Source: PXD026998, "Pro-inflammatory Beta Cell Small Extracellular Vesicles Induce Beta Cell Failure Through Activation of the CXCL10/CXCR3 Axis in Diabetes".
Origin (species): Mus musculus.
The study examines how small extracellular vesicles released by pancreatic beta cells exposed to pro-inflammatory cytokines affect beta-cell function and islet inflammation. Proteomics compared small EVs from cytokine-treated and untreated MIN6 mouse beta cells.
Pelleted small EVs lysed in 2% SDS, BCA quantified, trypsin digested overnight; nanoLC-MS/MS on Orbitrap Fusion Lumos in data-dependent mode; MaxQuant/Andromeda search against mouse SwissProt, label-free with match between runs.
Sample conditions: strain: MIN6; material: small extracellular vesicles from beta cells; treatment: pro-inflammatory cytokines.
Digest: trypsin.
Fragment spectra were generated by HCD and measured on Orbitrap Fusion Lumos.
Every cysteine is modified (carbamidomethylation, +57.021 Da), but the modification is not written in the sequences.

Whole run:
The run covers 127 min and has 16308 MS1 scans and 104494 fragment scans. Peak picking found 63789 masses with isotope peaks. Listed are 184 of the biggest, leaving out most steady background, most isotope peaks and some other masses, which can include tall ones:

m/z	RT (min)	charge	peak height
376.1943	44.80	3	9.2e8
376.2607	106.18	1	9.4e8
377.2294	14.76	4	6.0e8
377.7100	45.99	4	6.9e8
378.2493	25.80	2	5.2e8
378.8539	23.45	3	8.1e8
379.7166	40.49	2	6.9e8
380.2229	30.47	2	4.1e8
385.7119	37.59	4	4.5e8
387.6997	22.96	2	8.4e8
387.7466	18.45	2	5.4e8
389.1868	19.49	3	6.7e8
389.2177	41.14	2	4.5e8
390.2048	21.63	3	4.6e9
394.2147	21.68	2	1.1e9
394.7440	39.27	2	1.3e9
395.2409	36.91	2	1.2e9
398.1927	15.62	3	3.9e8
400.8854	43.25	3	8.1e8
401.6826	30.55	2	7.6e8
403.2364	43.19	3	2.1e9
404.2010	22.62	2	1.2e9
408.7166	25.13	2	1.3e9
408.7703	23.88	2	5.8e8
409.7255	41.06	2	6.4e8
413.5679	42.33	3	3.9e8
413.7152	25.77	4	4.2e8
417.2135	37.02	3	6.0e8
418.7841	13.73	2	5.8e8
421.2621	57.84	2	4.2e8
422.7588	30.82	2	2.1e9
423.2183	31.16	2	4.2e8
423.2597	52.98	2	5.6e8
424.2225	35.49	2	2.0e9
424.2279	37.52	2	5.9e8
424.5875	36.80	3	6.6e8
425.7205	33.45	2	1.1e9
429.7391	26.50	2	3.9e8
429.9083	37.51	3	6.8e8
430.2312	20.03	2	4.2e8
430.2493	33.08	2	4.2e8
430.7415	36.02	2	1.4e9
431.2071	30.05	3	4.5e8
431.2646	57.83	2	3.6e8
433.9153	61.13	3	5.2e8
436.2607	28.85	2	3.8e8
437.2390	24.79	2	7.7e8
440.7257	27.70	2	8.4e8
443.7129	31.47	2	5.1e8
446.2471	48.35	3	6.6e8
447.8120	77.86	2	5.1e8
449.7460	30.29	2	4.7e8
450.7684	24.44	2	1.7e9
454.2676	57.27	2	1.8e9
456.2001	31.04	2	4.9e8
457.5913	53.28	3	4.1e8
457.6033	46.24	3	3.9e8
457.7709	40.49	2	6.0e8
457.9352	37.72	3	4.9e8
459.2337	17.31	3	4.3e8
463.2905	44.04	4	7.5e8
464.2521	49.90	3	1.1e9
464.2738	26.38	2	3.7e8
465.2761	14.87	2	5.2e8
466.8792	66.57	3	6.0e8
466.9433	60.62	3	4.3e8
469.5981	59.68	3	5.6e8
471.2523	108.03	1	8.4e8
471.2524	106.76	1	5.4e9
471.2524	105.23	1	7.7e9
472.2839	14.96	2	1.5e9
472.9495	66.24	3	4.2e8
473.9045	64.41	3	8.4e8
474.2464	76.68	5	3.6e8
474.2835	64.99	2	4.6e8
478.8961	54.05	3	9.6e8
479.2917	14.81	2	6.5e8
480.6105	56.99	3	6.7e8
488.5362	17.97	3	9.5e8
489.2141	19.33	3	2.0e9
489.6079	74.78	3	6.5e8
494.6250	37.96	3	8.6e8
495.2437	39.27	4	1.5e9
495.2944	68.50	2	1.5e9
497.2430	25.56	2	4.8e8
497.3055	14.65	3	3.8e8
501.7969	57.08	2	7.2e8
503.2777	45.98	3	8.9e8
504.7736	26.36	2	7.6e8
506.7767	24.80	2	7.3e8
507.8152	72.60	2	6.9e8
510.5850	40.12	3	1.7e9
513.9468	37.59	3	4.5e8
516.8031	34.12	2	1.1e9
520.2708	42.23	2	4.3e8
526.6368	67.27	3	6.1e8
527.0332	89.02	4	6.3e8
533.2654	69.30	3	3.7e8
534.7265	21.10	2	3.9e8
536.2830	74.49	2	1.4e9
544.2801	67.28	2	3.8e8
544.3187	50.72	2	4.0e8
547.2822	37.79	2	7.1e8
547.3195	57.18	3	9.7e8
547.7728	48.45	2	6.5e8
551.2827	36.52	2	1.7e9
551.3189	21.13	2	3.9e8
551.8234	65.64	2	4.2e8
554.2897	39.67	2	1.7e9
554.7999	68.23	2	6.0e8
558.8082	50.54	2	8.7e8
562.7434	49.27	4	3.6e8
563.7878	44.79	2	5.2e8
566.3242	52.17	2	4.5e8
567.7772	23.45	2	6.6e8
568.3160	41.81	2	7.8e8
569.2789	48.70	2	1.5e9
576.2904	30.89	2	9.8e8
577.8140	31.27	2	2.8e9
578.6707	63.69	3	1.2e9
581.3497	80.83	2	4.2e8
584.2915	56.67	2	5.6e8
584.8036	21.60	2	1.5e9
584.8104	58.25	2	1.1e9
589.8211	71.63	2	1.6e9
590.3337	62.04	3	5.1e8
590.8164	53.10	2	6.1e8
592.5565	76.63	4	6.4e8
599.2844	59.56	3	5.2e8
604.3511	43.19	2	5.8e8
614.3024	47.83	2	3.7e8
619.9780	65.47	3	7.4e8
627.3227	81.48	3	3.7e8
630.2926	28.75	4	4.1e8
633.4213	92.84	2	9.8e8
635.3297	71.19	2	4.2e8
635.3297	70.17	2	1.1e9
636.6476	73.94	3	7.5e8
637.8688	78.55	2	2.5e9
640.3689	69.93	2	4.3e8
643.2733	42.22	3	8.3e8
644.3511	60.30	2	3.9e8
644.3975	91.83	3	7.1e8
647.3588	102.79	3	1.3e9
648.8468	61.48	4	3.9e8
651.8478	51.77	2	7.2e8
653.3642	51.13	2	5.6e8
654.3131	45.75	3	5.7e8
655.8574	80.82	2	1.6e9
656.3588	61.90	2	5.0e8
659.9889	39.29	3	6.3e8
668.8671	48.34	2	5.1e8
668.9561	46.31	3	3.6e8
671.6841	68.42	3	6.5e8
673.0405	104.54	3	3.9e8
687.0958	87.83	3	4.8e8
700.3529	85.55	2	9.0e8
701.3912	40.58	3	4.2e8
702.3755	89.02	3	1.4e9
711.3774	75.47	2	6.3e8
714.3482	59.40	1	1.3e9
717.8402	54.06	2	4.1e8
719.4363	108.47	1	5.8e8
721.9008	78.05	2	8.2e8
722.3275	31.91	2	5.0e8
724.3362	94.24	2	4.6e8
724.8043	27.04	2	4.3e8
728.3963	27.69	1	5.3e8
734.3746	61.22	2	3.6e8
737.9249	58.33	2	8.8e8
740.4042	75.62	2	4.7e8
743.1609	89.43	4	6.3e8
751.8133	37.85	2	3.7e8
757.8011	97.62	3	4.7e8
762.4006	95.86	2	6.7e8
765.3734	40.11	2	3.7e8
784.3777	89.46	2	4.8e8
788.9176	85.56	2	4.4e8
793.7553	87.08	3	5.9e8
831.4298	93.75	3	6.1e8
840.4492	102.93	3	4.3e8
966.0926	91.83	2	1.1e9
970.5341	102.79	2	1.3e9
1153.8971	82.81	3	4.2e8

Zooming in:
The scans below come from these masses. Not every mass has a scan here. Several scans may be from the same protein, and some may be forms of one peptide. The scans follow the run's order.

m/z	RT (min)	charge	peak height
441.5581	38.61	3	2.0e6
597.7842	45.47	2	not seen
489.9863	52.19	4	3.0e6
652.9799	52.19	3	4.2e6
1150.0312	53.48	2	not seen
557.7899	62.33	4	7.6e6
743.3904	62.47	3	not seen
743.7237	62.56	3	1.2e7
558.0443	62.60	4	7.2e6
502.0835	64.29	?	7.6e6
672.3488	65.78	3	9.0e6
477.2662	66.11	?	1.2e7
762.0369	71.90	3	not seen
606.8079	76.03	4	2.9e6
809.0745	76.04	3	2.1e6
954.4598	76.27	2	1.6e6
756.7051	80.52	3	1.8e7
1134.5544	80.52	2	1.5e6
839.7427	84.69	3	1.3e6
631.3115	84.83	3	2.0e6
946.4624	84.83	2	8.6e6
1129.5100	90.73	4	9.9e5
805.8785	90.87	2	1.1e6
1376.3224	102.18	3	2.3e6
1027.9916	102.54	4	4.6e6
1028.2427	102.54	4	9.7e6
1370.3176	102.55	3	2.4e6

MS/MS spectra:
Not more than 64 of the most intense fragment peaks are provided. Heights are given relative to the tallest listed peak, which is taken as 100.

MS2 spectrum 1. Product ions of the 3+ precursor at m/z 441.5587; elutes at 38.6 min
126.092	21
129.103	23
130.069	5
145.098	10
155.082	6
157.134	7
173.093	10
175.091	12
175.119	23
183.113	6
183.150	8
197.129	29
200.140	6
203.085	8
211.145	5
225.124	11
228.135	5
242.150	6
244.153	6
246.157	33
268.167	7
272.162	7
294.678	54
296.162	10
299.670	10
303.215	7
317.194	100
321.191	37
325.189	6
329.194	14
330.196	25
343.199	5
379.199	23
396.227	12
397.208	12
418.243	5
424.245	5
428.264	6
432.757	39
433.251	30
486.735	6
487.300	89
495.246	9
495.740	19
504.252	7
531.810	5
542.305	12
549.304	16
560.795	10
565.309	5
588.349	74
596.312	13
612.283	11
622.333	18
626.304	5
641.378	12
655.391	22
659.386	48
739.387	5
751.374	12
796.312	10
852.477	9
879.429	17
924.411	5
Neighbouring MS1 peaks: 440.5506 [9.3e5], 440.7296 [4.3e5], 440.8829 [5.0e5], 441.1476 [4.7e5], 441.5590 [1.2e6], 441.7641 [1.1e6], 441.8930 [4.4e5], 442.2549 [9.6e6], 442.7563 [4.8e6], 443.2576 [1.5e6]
Ions assigned:
129.103 y1-H2O
175.091 a2
203.085 b2
303.215 y2
418.243 y3
495.246 y8-H2O 2+
495.740 y8-NH3 2+
504.252 y8 2+
560.795 y9 2+
565.309 y4
596.312 y10 2+
622.333 y5
751.374 y6
879.429 y7
Best hit: MALQQEGFDRK [0.90]
From: Neuroendocrine convertase 2 (Pcsk2, P21661)

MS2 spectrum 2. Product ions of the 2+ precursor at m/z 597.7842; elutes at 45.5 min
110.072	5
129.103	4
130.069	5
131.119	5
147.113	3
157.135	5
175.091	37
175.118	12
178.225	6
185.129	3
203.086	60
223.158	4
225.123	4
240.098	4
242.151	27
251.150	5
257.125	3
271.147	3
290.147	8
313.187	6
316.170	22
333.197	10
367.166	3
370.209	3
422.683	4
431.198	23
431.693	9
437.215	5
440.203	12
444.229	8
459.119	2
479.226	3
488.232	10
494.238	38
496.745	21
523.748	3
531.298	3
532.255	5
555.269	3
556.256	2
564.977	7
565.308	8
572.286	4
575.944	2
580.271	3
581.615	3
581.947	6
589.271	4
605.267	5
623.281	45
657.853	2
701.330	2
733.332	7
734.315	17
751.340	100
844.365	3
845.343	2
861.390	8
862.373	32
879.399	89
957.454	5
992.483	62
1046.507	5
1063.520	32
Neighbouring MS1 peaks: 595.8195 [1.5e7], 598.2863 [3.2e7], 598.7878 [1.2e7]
Compared with scan 1, this peptide measures about 128.10 Da lighter. The peaks in common include scan 1's b2. Moved by the same mass: that scan's y2 to 175.118 (y1 here), y3 to 290.147 (y2 here), y4 to 437.215 (y3 here), y5 to 494.238 (y4 here), y6 to 623.281 (y5 here).
Ions assigned:
157.135 int. AL-CO
175.091 a2
175.118 y1
185.129 int. AL
203.086 b2
242.151 int. LQ
257.125 int. QQ
290.147 y2
313.187 int. ALQ
316.170 b3
367.166 y6-H2O 2+
370.209 int. LQQ
431.198 y7-H2O 2+
431.693 y7-NH3 2+
437.215 y3
440.203 y7 2+
444.229 b4
488.232 y8-NH3 2+
494.238 y4
496.745 y8 2+
523.748 y9-NH3 2+
572.286 b5
589.271 precursor-NH3 2+
605.267 y5-H2O
623.281 y5
701.330 b6
733.332 y6-H2O
734.315 y6-NH3
751.340 y6
861.390 y7-H2O
862.373 y7-NH3
879.399 y7
992.483 y8
1063.520 y9
Best hit: MALQQEGFDR [0.99]
From: Neuroendocrine convertase 2 (Pcsk2, P21661)

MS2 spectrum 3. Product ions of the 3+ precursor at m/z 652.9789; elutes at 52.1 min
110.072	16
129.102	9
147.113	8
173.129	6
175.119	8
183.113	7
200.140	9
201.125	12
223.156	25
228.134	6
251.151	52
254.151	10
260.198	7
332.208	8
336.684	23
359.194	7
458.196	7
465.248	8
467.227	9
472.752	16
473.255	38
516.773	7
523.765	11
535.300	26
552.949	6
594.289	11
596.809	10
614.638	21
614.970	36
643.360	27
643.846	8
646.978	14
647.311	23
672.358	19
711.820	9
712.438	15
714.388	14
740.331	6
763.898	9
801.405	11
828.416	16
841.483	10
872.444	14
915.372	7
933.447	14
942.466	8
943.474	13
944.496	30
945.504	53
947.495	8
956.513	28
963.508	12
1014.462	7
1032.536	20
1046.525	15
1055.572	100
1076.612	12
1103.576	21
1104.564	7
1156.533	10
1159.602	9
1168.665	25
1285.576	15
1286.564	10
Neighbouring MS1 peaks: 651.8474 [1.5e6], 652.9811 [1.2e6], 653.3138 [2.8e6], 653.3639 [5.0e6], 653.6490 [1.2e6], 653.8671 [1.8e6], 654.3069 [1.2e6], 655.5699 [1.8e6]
Ions assigned:
110.072 imm(H)
175.119 y1
336.684 y6 2+
458.196 b8 2+
535.300 y5
614.638 y17 3+
614.970 y17 3+ isotope
646.978 precursor-H2O 3+
647.311 precursor-NH3 3+
672.358 y6
711.820 b13 2+
740.331 b14 2+
763.898 y14 2+
801.405 y7
828.416 y15 2+
872.444 y8
915.372 b8
943.474 y9
1014.462 b9
1156.533 b11
1285.576 b12
Best hit: DGEEEARQVAAEHGFGVR [0.99]
From: Neuroendocrine convertase 2 (Pcsk2, P21661)
Likely also present: HLVDEPQNLIK, charge 2, m/z 653.36; its peaks: y1 147.113, b2 251.151, y2 260.198, b4 465.248, b5 594.289, y6 712.438, y7 841.483, b8 933.447, y8 956.513, b9 1046.525, y9 1055.572, y10 1168.665

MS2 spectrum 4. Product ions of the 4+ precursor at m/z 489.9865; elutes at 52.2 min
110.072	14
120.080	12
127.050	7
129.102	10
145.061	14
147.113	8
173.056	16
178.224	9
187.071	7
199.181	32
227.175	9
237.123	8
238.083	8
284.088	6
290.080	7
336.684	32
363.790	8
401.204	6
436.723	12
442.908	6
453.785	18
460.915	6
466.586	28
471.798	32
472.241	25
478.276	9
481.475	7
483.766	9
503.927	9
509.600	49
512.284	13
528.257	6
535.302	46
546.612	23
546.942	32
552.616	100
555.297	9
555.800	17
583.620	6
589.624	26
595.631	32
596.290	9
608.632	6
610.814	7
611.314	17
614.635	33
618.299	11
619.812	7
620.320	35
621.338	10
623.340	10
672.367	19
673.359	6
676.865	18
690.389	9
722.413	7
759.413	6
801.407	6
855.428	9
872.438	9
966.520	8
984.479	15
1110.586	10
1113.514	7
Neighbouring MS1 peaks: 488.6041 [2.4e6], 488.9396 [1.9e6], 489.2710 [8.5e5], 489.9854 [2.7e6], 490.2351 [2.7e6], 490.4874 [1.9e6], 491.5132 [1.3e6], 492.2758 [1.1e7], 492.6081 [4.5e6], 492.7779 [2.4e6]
The same neutral mass as scan 3, at another charge and at about the same time. Shared peaks include scan 3's y5, y6, y6 2+, y7, y8 and y17 3+.
Ions assigned:
110.072 imm(H)
120.080 imm(F)
145.061 a2
173.056 b2
187.071 int. GE
284.088 b3-H2O
336.684 y6 2+
401.204 y7 2+
436.723 y8 2+
442.908 y12 3+
466.586 y13 3+
472.241 y9 2+
478.276 y4
509.600 y14 3+
535.302 y5
552.616 y15 3+
595.631 y16 3+
614.635 y17 3+
672.367 y6
801.407 y7
872.438 y8
Best hit: DGEEEARQVAAEHGFGVR [0.99]
From: Neuroendocrine convertase 2 (Pcsk2, P21661)

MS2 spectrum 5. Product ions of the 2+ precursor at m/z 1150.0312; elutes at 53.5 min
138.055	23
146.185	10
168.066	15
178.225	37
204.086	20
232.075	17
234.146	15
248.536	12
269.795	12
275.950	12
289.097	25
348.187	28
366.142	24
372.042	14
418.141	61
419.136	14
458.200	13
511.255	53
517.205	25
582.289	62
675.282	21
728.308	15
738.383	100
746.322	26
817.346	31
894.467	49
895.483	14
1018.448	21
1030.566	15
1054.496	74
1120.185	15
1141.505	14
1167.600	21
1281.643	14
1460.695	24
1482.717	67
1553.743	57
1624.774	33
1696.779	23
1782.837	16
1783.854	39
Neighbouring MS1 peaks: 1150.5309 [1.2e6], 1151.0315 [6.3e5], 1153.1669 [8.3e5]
Ions assigned:
232.075 b2
234.146 y2
289.097 b3
348.187 y3
418.141 b4
511.255 y4
517.205 b5
582.289 y5
675.282 b7
728.308 b8-H2O
738.383 y7
746.322 b8
817.346 b9
894.467 y9
1054.496 y10
1141.505 precursor-NH3 2+
1167.600 y11
1281.643 y12
1482.717 y14
1553.743 y15
1624.774 y16
1782.837 y18
Best hit: CAGEVSAAASNNICGVGVAYNSK [0.99]
From: Neuroendocrine convertase 2 (Pcsk2, P21661)

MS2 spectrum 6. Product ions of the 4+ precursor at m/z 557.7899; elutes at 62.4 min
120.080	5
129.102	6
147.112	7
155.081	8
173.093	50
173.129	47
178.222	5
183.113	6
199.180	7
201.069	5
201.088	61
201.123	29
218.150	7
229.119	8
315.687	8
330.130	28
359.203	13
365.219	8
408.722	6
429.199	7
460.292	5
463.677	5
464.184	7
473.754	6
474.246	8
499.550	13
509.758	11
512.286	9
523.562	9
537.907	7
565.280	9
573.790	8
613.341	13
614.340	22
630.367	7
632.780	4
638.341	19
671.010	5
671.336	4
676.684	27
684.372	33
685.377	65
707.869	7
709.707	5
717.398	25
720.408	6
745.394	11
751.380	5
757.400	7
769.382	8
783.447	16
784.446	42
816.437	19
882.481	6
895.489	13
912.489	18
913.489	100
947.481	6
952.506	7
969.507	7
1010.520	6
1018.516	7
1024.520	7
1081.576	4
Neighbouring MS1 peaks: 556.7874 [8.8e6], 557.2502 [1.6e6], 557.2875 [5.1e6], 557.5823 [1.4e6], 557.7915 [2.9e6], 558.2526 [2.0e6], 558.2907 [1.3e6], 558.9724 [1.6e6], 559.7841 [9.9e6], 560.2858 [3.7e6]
Ions assigned:
173.129 a2
183.113 b2-H2O
201.123 b2
315.687 y6 2+
408.722 y8 2+
474.246 y9 2+
509.758 y10 2+
565.280 y11-NH3 2+
573.790 y11 2+
613.341 y6-NH3
630.367 y6
638.341 y18 3+
676.684 y19 3+
709.707 y20 3+
745.394 y7
816.437 y8
947.481 y9
969.507 b9
1018.516 y10
Best hit: TVDGPRELTLQAMADGVNKGR [0.90]
From: Neuroendocrine convertase 2 (Pcsk2, P21661)
Likely also present: AEEVATFFAK, charge 2, m/z 556.79; its peaks: y1 147.112, b2 201.088, y2 218.150, b3 330.130, y3 365.219, b4 429.199, y4 512.286, y6 684.372, y7 783.447, y8 912.489

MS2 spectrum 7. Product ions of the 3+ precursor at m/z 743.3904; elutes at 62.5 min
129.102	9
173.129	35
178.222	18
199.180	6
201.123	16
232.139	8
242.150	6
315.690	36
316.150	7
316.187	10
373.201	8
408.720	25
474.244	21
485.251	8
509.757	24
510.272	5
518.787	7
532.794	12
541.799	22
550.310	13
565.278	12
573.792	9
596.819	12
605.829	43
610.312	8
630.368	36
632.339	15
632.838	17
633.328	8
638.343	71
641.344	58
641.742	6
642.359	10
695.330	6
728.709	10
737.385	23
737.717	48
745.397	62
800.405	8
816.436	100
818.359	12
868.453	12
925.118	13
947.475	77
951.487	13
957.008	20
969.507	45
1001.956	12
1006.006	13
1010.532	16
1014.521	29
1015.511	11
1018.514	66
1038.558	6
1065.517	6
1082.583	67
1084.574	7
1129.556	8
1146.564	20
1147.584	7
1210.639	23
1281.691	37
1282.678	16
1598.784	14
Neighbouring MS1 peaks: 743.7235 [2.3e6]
Same neutral mass as scan 6, at another charge and at about the same time. Shared peaks include that scan's y8, y8 2+, y9, y9 2+, y10, y10 2+, y11 2+ and y18 3+.
Ions assigned:
173.129 a2
201.123 b2
232.139 y2
242.150 int. LQ
315.690 y6 2+
316.150 b3
373.201 y7 2+
408.720 y8 2+
474.244 y9 2+
485.251 b9 2+
509.757 y10 2+
532.794 b10-H2O 2+
541.799 b10 2+
565.278 y11-NH3 2+
573.792 y11 2+
596.819 b11-H2O 2+
605.829 b11 2+
630.368 y6
632.339 b12-H2O 2+
632.838 b12-NH3 2+
638.343 y18 3+
641.344 b12 2+
737.385 y14 2+
737.717 precursor-NH3 3+
745.397 y7
816.436 y8
868.453 b8
947.475 y9
951.487 b9-H2O
957.008 y18 2+
969.507 b9
1006.006 y19-NH3 2+
1014.521 y19 2+
1018.514 y10
1082.583 b10
1129.556 y11-NH3
1146.564 y11
1210.639 b11
1281.691 b12
1598.784 b15
Best hit: TVDGPRELTLQAMADGVNKGR [0.99]
From: Neuroendocrine convertase 2 (Pcsk2, P21661)

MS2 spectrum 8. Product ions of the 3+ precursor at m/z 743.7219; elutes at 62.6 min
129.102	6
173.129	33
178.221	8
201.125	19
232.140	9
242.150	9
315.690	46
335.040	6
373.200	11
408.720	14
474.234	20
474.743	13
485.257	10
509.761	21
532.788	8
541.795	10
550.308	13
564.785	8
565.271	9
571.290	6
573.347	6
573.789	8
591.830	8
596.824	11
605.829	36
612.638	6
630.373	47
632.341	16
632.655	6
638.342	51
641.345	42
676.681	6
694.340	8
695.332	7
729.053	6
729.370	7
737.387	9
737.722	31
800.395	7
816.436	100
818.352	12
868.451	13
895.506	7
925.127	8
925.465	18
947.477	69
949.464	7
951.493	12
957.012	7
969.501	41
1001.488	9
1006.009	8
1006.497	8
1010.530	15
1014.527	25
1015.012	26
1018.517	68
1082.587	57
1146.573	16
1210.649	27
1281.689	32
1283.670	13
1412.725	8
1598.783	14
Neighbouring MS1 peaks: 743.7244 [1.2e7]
Ions assigned:
173.129 a2
201.125 b2
232.140 y2
242.150 int. LQ
315.690 y6 2+
373.200 y7 2+
408.720 y8 2+
474.234 y9 2+
485.257 b9 2+
509.761 y10 2+
532.788 b10-H2O 2+
541.795 b10 2+
564.785 y11-H2O 2+
565.271 y11-NH3 2+
573.347 y5
573.789 y11 2+
596.824 b11-H2O 2+
605.829 b11 2+
630.373 y6
632.341 b12-H2O 2+
638.342 y18 3+
641.345 b12 2+
676.681 y19 3+
737.387 y14 2+
737.722 precursor-NH3 3+
816.436 y8
868.451 b8
947.477 y9
951.493 b9-H2O
957.012 y18 2+
969.501 b9
1001.488 y10-NH3
1006.009 y19-NH3 2+
1014.527 y19 2+
1018.517 y10
1082.587 b10
1146.573 y11
1210.649 b11
1281.689 b12
1412.725 b13
1598.783 b15
Best hit: TVDGPRELTLQAMADGVNKGR at M+1 [0.99]
From: Neuroendocrine convertase 2 (Pcsk2, P21661)

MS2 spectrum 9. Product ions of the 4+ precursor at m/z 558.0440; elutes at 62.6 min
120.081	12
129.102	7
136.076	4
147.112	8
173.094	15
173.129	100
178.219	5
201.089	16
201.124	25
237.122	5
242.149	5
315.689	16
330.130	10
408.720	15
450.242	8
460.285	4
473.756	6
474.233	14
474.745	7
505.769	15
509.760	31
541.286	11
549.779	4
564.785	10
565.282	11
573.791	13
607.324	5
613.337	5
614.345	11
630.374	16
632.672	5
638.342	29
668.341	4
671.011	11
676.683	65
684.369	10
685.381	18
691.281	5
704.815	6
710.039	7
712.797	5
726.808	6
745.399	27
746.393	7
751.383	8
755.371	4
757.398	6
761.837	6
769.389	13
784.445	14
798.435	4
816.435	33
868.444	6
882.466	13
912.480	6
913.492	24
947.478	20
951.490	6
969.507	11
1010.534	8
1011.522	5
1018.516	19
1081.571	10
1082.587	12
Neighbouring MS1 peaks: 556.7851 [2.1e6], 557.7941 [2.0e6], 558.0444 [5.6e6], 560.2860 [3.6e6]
Ions assigned:
173.129 a2
201.124 b2
242.149 int. LQ
315.689 y6 2+
408.720 y8 2+
509.760 y10 2+
564.785 y11-H2O 2+
565.282 y11-NH3 2+
573.791 y11 2+
613.337 y6-NH3
614.345 y6-NH3 isotope
630.374 y6
638.342 y18 3+
676.683 y19 3+
745.399 y7
755.371 b7
798.435 y8-H2O
816.435 y8
947.478 y9
951.490 b9-H2O
969.507 b9
1018.516 y10
1082.587 b10
Best hit: TVDGPRELTLQAMADGVNKGR at M+1 [0.99]
From: Neuroendocrine convertase 2 (Pcsk2, P21661)

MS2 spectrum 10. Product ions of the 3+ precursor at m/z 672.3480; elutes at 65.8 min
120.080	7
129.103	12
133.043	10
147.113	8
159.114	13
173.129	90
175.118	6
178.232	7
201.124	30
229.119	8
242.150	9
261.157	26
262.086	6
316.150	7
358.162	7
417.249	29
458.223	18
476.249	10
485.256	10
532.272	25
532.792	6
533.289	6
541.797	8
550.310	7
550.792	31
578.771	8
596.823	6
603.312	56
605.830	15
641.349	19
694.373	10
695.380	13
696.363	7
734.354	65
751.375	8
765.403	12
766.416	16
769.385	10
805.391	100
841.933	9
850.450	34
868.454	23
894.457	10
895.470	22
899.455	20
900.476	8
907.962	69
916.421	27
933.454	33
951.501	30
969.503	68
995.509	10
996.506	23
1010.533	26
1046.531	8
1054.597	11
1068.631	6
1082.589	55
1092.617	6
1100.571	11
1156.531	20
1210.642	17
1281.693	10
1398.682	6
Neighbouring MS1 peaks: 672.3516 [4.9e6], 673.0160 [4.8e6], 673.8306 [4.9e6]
Relative to scan 6, this peptide measures about 213.11 Da lighter. Shared peaks include that scan's b2 and b9. Shifted by that mass: scan 6's y6 to 417.249 (y4 here), y10 to 805.391 (y8 here).
Ions assigned:
129.103 y1-H2O
147.113 y1
173.129 a2
201.124 b2
242.150 int. LQ
261.157 y2
316.150 b3
417.249 y4
458.223 y9-H2O 2+
476.249 b9-H2O 2+
485.256 b9 2+
532.272 y5
532.792 b10-H2O 2+
533.289 b10-NH3 2+
541.797 b10 2+
596.823 b11-H2O 2+
603.312 y6
605.830 b11 2+
641.349 b12 2+
734.354 y7
805.391 y8
841.933 y16-NH3 2+
850.450 y16 2+
868.454 b8
899.455 y17-NH3 2+
907.962 y17 2+
916.421 y9-NH3
933.454 y9
951.501 b9-H2O
969.503 b9
1046.531 y10
1054.597 a10
1082.589 b10
1210.642 b11
1281.693 b12
Best hit: TVDGPRELTLQAMADGVNK [0.99]
From: Neuroendocrine convertase 2 (Pcsk2, P21661)

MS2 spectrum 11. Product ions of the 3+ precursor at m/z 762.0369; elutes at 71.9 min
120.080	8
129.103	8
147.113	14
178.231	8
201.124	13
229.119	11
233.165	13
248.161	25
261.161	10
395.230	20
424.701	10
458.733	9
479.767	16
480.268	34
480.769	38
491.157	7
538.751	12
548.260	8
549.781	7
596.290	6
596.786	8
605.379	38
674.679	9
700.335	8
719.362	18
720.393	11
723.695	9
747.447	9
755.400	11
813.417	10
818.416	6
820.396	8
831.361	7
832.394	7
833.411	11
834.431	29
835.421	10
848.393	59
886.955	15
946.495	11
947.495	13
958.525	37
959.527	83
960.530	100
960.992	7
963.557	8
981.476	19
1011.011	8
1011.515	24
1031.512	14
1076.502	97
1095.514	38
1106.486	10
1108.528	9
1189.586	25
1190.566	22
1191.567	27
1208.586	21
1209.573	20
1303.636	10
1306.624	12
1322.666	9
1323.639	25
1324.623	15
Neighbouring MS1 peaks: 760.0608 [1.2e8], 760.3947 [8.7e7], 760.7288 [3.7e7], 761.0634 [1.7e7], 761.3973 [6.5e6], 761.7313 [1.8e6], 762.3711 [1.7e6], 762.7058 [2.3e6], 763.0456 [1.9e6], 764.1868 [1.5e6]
Ions assigned:
120.080 imm(F)
129.103 y1-H2O
147.113 y1
201.124 int. DI-CO
229.119 int. DI
233.165 int. LF-CO
248.161 y2
261.161 int. LF
395.230 y3
424.701 b7 2+
491.157 int. NM[Oxidation]ND
538.751 b9 2+
548.260 y9 2+
596.290 y10-NH3 2+
720.393 y6
820.396 a7
831.361 b7-NH3
834.431 y7
848.393 b7
981.476 y8
1031.512 y9-CH4SO
1076.502 b9
1095.514 y9
1189.586 b10
1191.567 y10-NH3
1208.586 y10
1303.636 b11
1323.639 y11
Best hit: GYRDINEIDINM[Oxidation]NDPLFTK [0.99]
From: Neuroendocrine convertase 2 (Pcsk2, P21661)

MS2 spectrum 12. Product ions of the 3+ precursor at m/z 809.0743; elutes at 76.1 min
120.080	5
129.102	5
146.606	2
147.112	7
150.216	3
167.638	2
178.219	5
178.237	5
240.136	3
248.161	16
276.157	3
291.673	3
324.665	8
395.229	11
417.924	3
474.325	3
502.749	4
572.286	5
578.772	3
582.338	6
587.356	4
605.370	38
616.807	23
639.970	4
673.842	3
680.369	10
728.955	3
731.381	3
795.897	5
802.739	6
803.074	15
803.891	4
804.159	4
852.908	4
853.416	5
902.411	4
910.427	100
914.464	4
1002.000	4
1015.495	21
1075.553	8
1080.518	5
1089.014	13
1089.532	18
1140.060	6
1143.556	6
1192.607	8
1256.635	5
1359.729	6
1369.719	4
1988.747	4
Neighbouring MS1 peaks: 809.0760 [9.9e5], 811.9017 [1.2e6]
Ions assigned:
120.080 imm(F)
129.102 y1-H2O
147.112 y1
248.161 y2
324.665 b5 2+
395.229 y3
502.749 b8 2+
587.356 y5-H2O
605.370 y5
616.807 b10 2+
795.897 b13 2+
802.739 precursor-H2O 3+
803.074 precursor-NH3 3+
852.908 b14 2+
853.416 b14 2+ isotope
910.427 b15 2+
1015.495 b17 2+
1080.518 b18-NH3 2+
1089.014 b18 2+
1192.607 y10
Best hit: RGYRDINEIDINMNDPLFTK at M+1 [0.90]
From: Neuroendocrine convertase 2 (Pcsk2, P21661)

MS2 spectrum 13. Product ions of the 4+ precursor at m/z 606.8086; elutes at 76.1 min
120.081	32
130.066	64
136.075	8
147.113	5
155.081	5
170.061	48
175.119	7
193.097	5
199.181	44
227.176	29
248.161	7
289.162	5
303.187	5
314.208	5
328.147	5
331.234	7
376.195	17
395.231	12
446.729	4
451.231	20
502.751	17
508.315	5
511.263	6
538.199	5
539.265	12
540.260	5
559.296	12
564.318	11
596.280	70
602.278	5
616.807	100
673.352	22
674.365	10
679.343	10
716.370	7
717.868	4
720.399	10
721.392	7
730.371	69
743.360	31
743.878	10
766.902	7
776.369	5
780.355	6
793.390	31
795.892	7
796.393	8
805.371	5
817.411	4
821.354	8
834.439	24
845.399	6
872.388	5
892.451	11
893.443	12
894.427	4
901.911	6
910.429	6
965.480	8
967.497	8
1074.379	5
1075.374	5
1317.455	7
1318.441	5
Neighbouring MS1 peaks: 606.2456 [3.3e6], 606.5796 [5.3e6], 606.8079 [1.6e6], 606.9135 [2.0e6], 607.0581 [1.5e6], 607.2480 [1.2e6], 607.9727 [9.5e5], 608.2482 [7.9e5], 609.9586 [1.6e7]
Against scan 11, this peptide measures about 140.12 Da heavier. The peaks in common include scan 11's y1, y2, y3, y6 and y7.
Ions assigned:
120.081 imm(F)
136.075 imm(Y)
147.113 y1
248.161 y2
303.187 y5 2+
395.231 y3
502.751 b8 2+
508.315 y4
540.260 y9 2+
559.296 b9 2+
616.807 b10 2+
673.352 b11 2+
720.399 y6
730.371 b12 2+
795.892 b13 2+
796.393 b13 2+ isotope
817.411 y7-NH3
834.439 y7
901.911 b15-NH3 2+
910.429 b15 2+
965.480 y8
Best hit: RGYRDINEIDINMNDPLFTK [0.99]
From: Neuroendocrine convertase 2 (Pcsk2, P21661)

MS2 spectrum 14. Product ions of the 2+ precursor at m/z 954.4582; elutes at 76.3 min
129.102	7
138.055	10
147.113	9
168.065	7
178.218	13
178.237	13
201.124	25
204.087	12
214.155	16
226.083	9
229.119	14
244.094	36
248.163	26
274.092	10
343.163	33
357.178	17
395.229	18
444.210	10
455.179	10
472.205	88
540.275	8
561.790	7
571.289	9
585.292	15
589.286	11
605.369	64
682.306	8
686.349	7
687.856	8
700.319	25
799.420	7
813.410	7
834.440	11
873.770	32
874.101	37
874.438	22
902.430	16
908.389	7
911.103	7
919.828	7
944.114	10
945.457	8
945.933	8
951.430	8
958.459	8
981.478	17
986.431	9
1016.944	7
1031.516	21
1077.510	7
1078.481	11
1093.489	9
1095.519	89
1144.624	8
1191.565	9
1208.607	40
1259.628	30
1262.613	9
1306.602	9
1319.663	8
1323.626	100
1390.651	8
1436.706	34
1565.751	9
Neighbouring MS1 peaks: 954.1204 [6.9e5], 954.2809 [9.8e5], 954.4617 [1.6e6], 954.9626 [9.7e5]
Relative to scan 11, this peptide measures about 376.19 Da lighter. The peaks in common include scan 11's y1, y2, y3, y7, y8, y9, y10 and y11. Shifted by that mass: scan 11's b7 to 472.205 (b4 here), b9 to 700.319 (b6 here), b10 to 813.410 (b7 here).
Ions assigned:
129.102 y1-H2O
147.113 y1
201.124 a2
226.083 int. NE-H2O
229.119 b2
244.094 int. NE
248.163 y2
343.163 b3
357.178 int. INE
395.229 y3
444.210 a4
455.179 b4-NH3
472.205 b4
585.292 b5
605.369 y5
682.306 b6-H2O
700.319 b6
813.410 b7
834.440 y7
945.457 precursor-H2O 2+
945.933 precursor-NH3 2+
981.478 y8
1031.516 y9-CH4SO
1077.510 y9-H2O
1078.481 y9-NH3
1095.519 y9
1191.565 y10-NH3
1208.607 y10
1259.628 y11-CH4SO
1306.602 y11-NH3
1323.626 y11
1436.706 y12
1565.751 y13
Best hit: DINEIDINM[Oxidation]NDPLFTK [0.99]
From: Neuroendocrine convertase 2 (Pcsk2, P21661)

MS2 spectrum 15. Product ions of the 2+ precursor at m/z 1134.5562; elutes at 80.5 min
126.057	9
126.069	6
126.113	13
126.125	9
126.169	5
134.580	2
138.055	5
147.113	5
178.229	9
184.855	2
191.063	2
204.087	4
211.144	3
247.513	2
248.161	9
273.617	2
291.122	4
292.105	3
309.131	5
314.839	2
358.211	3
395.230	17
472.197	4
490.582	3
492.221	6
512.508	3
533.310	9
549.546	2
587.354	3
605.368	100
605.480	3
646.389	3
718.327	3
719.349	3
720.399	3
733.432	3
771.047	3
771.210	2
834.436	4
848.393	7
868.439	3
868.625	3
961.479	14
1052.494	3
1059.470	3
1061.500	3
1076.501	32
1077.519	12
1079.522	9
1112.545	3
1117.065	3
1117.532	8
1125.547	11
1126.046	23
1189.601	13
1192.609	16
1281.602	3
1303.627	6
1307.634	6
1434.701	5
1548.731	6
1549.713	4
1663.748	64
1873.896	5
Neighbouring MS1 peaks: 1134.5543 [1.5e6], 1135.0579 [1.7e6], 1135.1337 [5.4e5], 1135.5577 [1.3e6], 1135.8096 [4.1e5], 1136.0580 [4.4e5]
Relative to scan 11, this peptide measures about 15.99 Da lighter. The peaks in common include that scan's b9, b10, b11, y1, y2, y3, y6 and y7. Moved by the same mass: that scan's y9 to 1079.522, y10 to 1192.609, y11 to 1307.634.
Ions assigned:
147.113 y1
211.144 int. PL
248.161 y2
358.211 int. PLF
395.230 y3
492.221 b4
587.354 y5-H2O
605.368 y5
719.349 b6
720.399 y6
834.436 y7
848.393 b7
961.479 b8
1052.494 b18-H2O 2+
1059.470 b9-NH3
1061.500 b18 2+
1076.501 b9
1079.522 y9
1125.547 precursor-H2O 2+
1126.046 precursor-NH3 2+
1189.601 b10
1192.609 y10
1303.627 b11
1307.634 y11
1548.731 b13
1663.748 b14
1873.896 b16
Best hit: GYRDINEIDINMNDPLFTK [0.99]
From: Neuroendocrine convertase 2 (Pcsk2, P21661)

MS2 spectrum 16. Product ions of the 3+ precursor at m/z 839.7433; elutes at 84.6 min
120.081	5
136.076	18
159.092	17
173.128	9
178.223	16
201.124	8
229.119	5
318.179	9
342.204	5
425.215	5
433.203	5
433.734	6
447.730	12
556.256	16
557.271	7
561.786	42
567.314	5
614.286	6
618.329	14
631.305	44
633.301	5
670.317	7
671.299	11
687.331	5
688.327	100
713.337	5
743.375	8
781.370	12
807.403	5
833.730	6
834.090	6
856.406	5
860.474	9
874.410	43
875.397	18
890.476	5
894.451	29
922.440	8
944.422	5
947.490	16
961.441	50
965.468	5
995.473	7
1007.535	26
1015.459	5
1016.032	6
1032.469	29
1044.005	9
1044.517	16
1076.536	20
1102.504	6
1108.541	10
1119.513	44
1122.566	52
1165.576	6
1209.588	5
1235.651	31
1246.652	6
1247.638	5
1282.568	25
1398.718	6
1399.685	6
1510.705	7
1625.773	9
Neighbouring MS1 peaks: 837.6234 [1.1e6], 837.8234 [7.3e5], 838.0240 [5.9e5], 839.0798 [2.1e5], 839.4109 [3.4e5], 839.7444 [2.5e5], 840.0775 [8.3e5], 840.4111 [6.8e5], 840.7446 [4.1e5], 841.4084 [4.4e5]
Ions assigned:
136.076 imm(Y)
159.092 imm(W)
173.128 a2
201.124 b2
229.119 int. ID
318.179 y3
342.204 int. LID
425.215 b4
433.203 y4
447.730 b8 2+
556.256 b5
561.786 b10 2+
567.314 int. PQLID
614.286 y6-NH3
618.329 b11 2+
631.305 y6
670.317 y7-H2O
671.299 y7-NH3
688.327 y7
743.375 b13 2+
781.370 b7
833.730 precursor-H2O 3+
856.406 y8-H2O
874.410 y8
894.451 b8
944.422 y9-NH3
961.441 y9
1007.535 b9
1015.459 y10-NH3
1032.469 y10
1119.513 y11
1122.566 b10
1235.651 b11
1282.568 y12
1398.718 b12
Best hit: SISHMPQLIDIYSASWGPTDNGK [0.99]
From: Neuroendocrine convertase 2 (Pcsk2, P21661)

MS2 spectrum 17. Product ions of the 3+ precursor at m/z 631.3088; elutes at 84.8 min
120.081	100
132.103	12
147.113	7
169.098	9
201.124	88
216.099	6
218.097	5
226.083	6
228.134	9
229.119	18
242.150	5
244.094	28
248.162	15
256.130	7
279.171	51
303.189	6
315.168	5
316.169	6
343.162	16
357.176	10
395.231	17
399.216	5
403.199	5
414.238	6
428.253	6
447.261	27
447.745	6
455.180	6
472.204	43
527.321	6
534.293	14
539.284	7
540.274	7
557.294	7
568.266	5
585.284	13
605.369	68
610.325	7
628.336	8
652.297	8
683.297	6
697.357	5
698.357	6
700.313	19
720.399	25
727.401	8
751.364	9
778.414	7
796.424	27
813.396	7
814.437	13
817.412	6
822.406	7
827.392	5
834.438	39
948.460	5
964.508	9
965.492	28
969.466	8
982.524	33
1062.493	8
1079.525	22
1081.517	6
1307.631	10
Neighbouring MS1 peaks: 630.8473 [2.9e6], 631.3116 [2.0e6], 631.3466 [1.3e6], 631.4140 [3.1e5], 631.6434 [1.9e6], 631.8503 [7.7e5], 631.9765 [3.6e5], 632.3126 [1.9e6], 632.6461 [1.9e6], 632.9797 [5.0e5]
Compared with scan 14, this peptide measures about 16.00 Da lighter. Recurring here: scan 14's b5, b6, b7, y1, y2, y3, y5 and y7. Moved by the same mass: that scan's y8 to 965.492, y9 to 1079.525, y11 to 1307.631.
Ions assigned:
120.081 imm(F)
147.113 y1
201.124 a2
216.099 int. NE-CO
226.083 int. NE-H2O
228.134 int. IN
229.119 b2
244.094 int. NE
248.162 y2
303.189 y5 2+
315.168 a3
343.162 b3
357.176 int. INE
395.231 y3
455.180 b4-NH3
472.204 b4
557.294 a5
568.266 b5-NH3
585.284 b5
605.369 y5
683.297 b6-NH3
700.313 b6
720.399 y6
813.396 b7
817.412 y7-NH3
834.438 y7
948.460 y8-NH3
965.492 y8
1062.493 y9-NH3
1079.525 y9
1307.631 y11
Best hit: DINEIDINMNDPLFTK [0.99]
From: Neuroendocrine convertase 2 (Pcsk2, P21661)

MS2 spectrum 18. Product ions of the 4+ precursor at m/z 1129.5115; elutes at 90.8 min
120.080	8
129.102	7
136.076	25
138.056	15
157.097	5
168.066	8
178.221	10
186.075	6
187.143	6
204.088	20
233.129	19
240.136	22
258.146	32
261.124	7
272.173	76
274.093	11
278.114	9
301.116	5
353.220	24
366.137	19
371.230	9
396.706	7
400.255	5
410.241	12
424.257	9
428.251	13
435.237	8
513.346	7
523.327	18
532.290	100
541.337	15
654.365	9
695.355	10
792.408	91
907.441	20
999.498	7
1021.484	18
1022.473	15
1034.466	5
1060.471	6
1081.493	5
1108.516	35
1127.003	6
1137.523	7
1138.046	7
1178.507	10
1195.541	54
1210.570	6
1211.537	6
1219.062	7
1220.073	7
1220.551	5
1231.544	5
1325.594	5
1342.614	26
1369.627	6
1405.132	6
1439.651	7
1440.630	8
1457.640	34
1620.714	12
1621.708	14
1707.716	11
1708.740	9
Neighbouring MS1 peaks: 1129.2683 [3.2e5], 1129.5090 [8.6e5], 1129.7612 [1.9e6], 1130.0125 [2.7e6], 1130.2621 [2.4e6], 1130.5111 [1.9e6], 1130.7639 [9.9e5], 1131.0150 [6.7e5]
Ions assigned:
120.080 imm(F)
129.102 a2
136.076 imm(Y)
157.097 b2
233.129 int. PY-CO
240.136 b3-H2O
258.146 b3
261.124 int. PY
272.173 y2
278.114 int. YN
301.116 int. NAD
353.220 b4-H2O
371.230 b4
396.706 y6 2+
400.255 a5
410.241 b5-H2O
428.251 b5
435.237 y3
513.346 a6
523.327 b6-H2O
532.290 y4
541.337 b6
654.365 b7-H2O
695.355 y5
792.408 y6
907.441 y7
1021.484 y8
1108.516 y9
1178.507 y20 2+
1195.541 y10
1210.570 b22-NH3 2+
1219.062 b22 2+
1325.594 y11-NH3
1342.614 y11
1439.651 y12-H2O
1440.630 y12-NH3
1457.640 y12
1620.714 y13
1621.708 y13 isotope
1707.716 y14
Best hit: GVTIGIMDDGIDYLHPDLAYNYNADASYDFSSNDPYPYPR [0.99]
From: Neuroendocrine convertase 2 (Pcsk2, P21661)

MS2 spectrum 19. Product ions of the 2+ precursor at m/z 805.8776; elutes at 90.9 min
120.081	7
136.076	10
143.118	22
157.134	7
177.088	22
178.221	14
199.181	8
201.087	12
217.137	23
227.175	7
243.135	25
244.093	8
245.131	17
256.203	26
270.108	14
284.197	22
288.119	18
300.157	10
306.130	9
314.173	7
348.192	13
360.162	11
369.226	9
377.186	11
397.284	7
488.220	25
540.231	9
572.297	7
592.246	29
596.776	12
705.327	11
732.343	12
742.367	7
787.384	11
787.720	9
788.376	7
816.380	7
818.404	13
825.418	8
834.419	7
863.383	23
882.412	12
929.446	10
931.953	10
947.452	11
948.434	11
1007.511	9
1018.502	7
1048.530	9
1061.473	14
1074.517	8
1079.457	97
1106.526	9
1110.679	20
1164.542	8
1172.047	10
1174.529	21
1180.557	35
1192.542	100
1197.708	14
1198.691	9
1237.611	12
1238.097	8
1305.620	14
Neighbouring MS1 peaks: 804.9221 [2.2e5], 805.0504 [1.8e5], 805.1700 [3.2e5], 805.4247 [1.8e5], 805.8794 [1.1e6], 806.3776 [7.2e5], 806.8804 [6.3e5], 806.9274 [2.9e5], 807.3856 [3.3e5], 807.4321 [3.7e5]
Ions assigned:
120.081 imm(F)
177.088 y2
199.181 int. II-CO
201.087 int. EA
217.137 a2
227.175 int. II
243.135 int. IE
244.093 int. DQ
245.131 b2
288.119 y3-H2O
306.130 y3
314.173 int. IEA
360.162 b3
488.220 b4
592.246 int. PFMTD
705.327 int. PFMTDI
732.343 b6
863.383 b7
1079.457 b9
1164.542 a10
1174.529 b10-H2O
1192.542 b10
1305.620 b11
Best hit: MLDQPFMTDIIEAS [0.99]
From: Neuroendocrine convertase 2 (Pcsk2, P21661)

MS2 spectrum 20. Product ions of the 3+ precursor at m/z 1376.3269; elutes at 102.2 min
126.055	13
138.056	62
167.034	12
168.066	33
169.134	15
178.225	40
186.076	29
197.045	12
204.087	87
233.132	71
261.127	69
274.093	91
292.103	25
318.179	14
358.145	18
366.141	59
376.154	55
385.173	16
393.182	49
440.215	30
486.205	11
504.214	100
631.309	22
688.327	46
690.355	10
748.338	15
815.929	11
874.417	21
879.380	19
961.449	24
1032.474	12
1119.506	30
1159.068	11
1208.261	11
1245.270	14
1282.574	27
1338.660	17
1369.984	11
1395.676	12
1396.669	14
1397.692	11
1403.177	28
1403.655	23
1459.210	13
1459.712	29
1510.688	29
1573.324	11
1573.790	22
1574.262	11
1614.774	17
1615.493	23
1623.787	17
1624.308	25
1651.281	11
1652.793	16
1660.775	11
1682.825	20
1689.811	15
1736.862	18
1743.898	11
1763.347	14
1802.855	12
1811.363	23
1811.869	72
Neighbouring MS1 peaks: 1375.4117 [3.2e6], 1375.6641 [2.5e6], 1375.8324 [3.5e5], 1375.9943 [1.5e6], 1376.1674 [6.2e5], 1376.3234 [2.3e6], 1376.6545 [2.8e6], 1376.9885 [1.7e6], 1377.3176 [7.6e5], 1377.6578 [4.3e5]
Ions assigned:
233.132 a2
261.127 b2
318.179 y3
358.145 b3-H2O
376.154 b3
440.215 b4-CH4SO
486.205 b4-H2O
504.214 b4
631.309 y6
688.327 y7
748.338 b6
874.417 y8
879.380 b7
961.449 y9
1032.474 y10
1119.506 y11
1282.574 y12
1338.660 y25 2+
1369.984 precursor-H2O 3+
1395.676 y13
1396.669 y13 isotope
1403.177 y26 2+
1459.712 y27 2+
1510.688 y14
1573.790 y29 2+
1574.262 b28-H2O 2+
1623.787 y15
1624.308 y30 2+
1689.811 y31 2+
1736.862 y16
1763.347 y32 2+
1802.855 y33-H2O 2+
1811.869 y33 2+
Best hit: M[Oxidation]LDQPFMTDIIEASSISHMPQ[Deamidated]LIDIYSASWGPTDNGK at M+1 [0.85]; or other [0.15]
From: Neuroendocrine convertase 2 (Pcsk2, P21661)

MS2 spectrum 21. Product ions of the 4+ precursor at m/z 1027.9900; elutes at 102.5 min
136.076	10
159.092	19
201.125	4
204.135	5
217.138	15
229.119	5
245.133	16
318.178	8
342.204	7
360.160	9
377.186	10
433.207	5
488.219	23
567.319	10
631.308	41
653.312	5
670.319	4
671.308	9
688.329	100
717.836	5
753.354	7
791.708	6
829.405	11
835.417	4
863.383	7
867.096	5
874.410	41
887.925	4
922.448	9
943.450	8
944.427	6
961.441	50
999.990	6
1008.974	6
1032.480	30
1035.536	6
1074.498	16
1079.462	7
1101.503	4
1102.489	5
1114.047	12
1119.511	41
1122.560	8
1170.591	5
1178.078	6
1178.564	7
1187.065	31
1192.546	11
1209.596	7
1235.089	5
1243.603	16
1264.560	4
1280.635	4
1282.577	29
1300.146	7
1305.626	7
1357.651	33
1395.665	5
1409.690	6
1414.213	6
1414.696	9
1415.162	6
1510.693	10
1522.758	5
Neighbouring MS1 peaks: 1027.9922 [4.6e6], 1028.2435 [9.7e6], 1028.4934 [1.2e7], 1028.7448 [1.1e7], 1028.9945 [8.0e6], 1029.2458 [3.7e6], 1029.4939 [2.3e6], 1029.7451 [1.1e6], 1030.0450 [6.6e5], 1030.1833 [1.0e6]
Against scan 16, the neutral mass is about 1591.72 Da heavier. The peaks in common include scan 16's y4, y6, y7, y8, y9, y10, y11 and y12. Moved by the same mass, divided by the ion's charge: scan 16's b8 2+ to 1243.603 (b22 2+ here), b10 2+ to 1357.651 (b24 2+ here).
Ions assigned:
136.076 imm(Y)
159.092 imm(W)
201.125 int. SI
204.135 y2
217.138 a2
229.119 int. LD
245.133 b2
318.178 y3
342.204 int. DII
360.160 b3
433.207 y4
488.219 b4
567.319 int. PQLID
631.308 y6
670.319 y7-H2O
671.308 y7-NH3
688.329 y7
863.383 b7
874.410 y8
961.441 y9
1008.974 b18 2+
1032.480 y10
1074.498 b19 2+
1079.462 b9
1101.503 y11-H2O
1102.489 y11-NH3
1119.511 y11
1187.065 b21 2+
1192.546 b10
1235.089 b22-NH3 2+
1243.603 b22 2+
1264.560 y12-H2O
1282.577 y12
1300.146 b23 2+
1305.626 b11
1357.651 b24 2+
1395.665 y13
1510.693 y14
Best hit: MLDQPFMTDIIEASSISHMPQLIDIYSASWGPTDNGK [0.99]
From: Neuroendocrine convertase 2 (Pcsk2, P21661)

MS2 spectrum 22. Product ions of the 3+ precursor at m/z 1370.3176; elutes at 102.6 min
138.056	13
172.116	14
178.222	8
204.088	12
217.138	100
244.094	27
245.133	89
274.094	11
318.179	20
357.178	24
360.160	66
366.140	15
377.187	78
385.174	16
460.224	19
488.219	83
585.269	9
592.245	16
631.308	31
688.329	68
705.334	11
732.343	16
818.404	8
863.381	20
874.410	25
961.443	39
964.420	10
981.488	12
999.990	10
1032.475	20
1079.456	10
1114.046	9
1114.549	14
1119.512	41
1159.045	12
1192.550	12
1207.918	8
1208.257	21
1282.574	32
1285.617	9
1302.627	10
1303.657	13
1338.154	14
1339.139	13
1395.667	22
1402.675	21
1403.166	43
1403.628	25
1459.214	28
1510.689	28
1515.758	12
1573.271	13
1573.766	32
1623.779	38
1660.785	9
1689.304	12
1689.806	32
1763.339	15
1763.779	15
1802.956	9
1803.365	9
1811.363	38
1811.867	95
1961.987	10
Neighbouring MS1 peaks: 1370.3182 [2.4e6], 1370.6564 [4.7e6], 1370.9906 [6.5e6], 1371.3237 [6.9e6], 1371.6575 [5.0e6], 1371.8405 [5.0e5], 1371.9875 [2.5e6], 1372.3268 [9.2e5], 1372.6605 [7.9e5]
The same neutral mass as scan 21, in a different charge state and at about the same time. Shared peaks include scan 21's y7, y8, y9, y10, y11, y12, y13 and y14.
Ions assigned:
217.138 a2
244.094 int. DQ
245.133 b2
318.179 y3
357.178 int. LDQ
360.160 b3
460.224 a4
488.219 b4
585.269 b5
592.245 int. PFMTD
631.308 y6
688.329 y7
705.334 int. PFMTDI
732.343 b6
863.381 b7
874.410 y8
961.443 y9
964.420 b8
981.488 y18 2+
1032.475 y10
1079.456 b9
1119.512 y11
1159.045 y21 2+
1192.550 b10
1282.574 y12
1302.627 y24 2+
1338.154 y25 2+
1395.667 y13
1402.675 y26 2+
1403.166 y26 2+ isotope
1459.214 y27 2+
1510.689 y14
1515.758 y28 2+
1573.271 y29 2+
1573.766 y29 2+ isotope
1623.779 y15
1689.304 y31 2+
1689.806 y31 2+ isotope
1811.363 y33 2+
1811.867 y33 2+ isotope
1961.987 y18
Best hit: MLDQPFMTDIIEASSISHMPQLIDIYSASWGPTDNGK [0.99]
From: Neuroendocrine convertase 2 (Pcsk2, P21661)

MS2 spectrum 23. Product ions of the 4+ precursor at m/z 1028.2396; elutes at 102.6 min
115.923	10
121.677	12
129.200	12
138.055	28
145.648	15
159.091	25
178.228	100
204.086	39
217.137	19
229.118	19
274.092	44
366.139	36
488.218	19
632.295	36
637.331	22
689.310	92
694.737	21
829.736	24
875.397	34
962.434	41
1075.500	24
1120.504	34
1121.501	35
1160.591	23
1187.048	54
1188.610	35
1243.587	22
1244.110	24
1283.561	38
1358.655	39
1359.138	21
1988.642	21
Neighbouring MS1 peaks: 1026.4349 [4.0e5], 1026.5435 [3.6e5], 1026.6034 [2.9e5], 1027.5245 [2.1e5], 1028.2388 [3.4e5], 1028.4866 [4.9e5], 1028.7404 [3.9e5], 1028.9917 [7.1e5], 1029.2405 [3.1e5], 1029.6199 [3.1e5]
Against scan 22, this peptide measures about 1.00 Da heavier. Shared peaks include that scan's b4. Moved by the same mass: that scan's y6 to 632.295, y8 to 875.397, y9 to 962.434, y11 to 1120.504, y12 to 1283.561.
Ions assigned:
159.091 imm(W)
217.137 a2
229.118 int. LD
488.218 b4
632.295 y6
689.310 y7
875.397 y8
962.434 y9
1120.504 y11
1121.501 y11 isotope
1187.048 b21 2+
1243.587 b22 2+
1283.561 y12
Best hit: MLDQPFMTDIIEASSISHMPQLIDIYSASWGPTDN[Deamidated]GK [0.80]; or other [0.20]
From: Neuroendocrine convertase 2 (Pcsk2, P21661), if the peptide is right

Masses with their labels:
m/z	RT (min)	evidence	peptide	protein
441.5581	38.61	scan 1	MALQQEGFDRK	Pcsk2
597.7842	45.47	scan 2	MALQQEGFDR	Pcsk2
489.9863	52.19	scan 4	DGEEEARQVAAEHGFGVR	Pcsk2
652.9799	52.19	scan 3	DGEEEARQVAAEHGFGVR	Pcsk2
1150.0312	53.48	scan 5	CAGEVSAAASNNICGVGVAYNSK	Pcsk2
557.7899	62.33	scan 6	TVDGPRELTLQAMADGVNKGR	Pcsk2
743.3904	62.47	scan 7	TVDGPRELTLQAMADGVNKGR	Pcsk2
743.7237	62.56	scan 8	TVDGPRELTLQAMADGVNKGR at M+1	Pcsk2
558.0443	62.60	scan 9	TVDGPRELTLQAMADGVNKGR at M+1	Pcsk2
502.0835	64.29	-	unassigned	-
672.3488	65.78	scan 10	TVDGPRELTLQAMADGVNK	Pcsk2
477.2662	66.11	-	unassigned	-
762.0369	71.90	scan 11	GYRDINEIDINM[Oxidation]NDPLFTK	Pcsk2
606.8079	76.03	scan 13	RGYRDINEIDINMNDPLFTK	Pcsk2
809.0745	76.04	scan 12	RGYRDINEIDINMNDPLFTK at M+1	Pcsk2
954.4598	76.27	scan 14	DINEIDINM[Oxidation]NDPLFTK	Pcsk2
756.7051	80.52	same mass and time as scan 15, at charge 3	GYRDINEIDINMNDPLFTK	Pcsk2
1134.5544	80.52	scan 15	GYRDINEIDINMNDPLFTK	Pcsk2
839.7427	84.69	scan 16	SISHMPQLIDIYSASWGPTDNGK	Pcsk2
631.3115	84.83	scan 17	DINEIDINMNDPLFTK	Pcsk2
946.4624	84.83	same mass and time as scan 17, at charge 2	DINEIDINMNDPLFTK	Pcsk2
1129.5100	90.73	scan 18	GVTIGIMDDGIDYLHPDLAYNYNADASYDFSSNDPYPYPR	Pcsk2
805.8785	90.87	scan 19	MLDQPFMTDIIEAS	Pcsk2
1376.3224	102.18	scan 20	M[Oxidation]LDQPFMTDIIEASSISHMPQ[Deamidated]LIDIYSASWGPTDNGK at M+1	Pcsk2
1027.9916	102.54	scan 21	MLDQPFMTDIIEASSISHMPQLIDIYSASWGPTDNGK	Pcsk2
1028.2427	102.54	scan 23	MLDQPFMTDIIEASSISHMPQLIDIYSASWGPTDN[Deamidated]GK (uncertain)	Pcsk2, if the peptide is right
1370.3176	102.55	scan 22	MLDQPFMTDIIEASSISHMPQLIDIYSASWGPTDNGK	Pcsk2

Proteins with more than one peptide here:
- Scans 1, 2, 3, 4, 5, 6, 7, 8, 9, 10, 11, 12, 13, 14, 15, 16, 17, 18, 19, 20, 21 and 22: 13 peptides of Neuroendocrine convertase 2 (Pcsk2, P21661). These scans cover residues 40-57, 96-106, 108-127, 159-198, 211-233 and 239-296 of its 637 residues. Scan 23 may belong here too.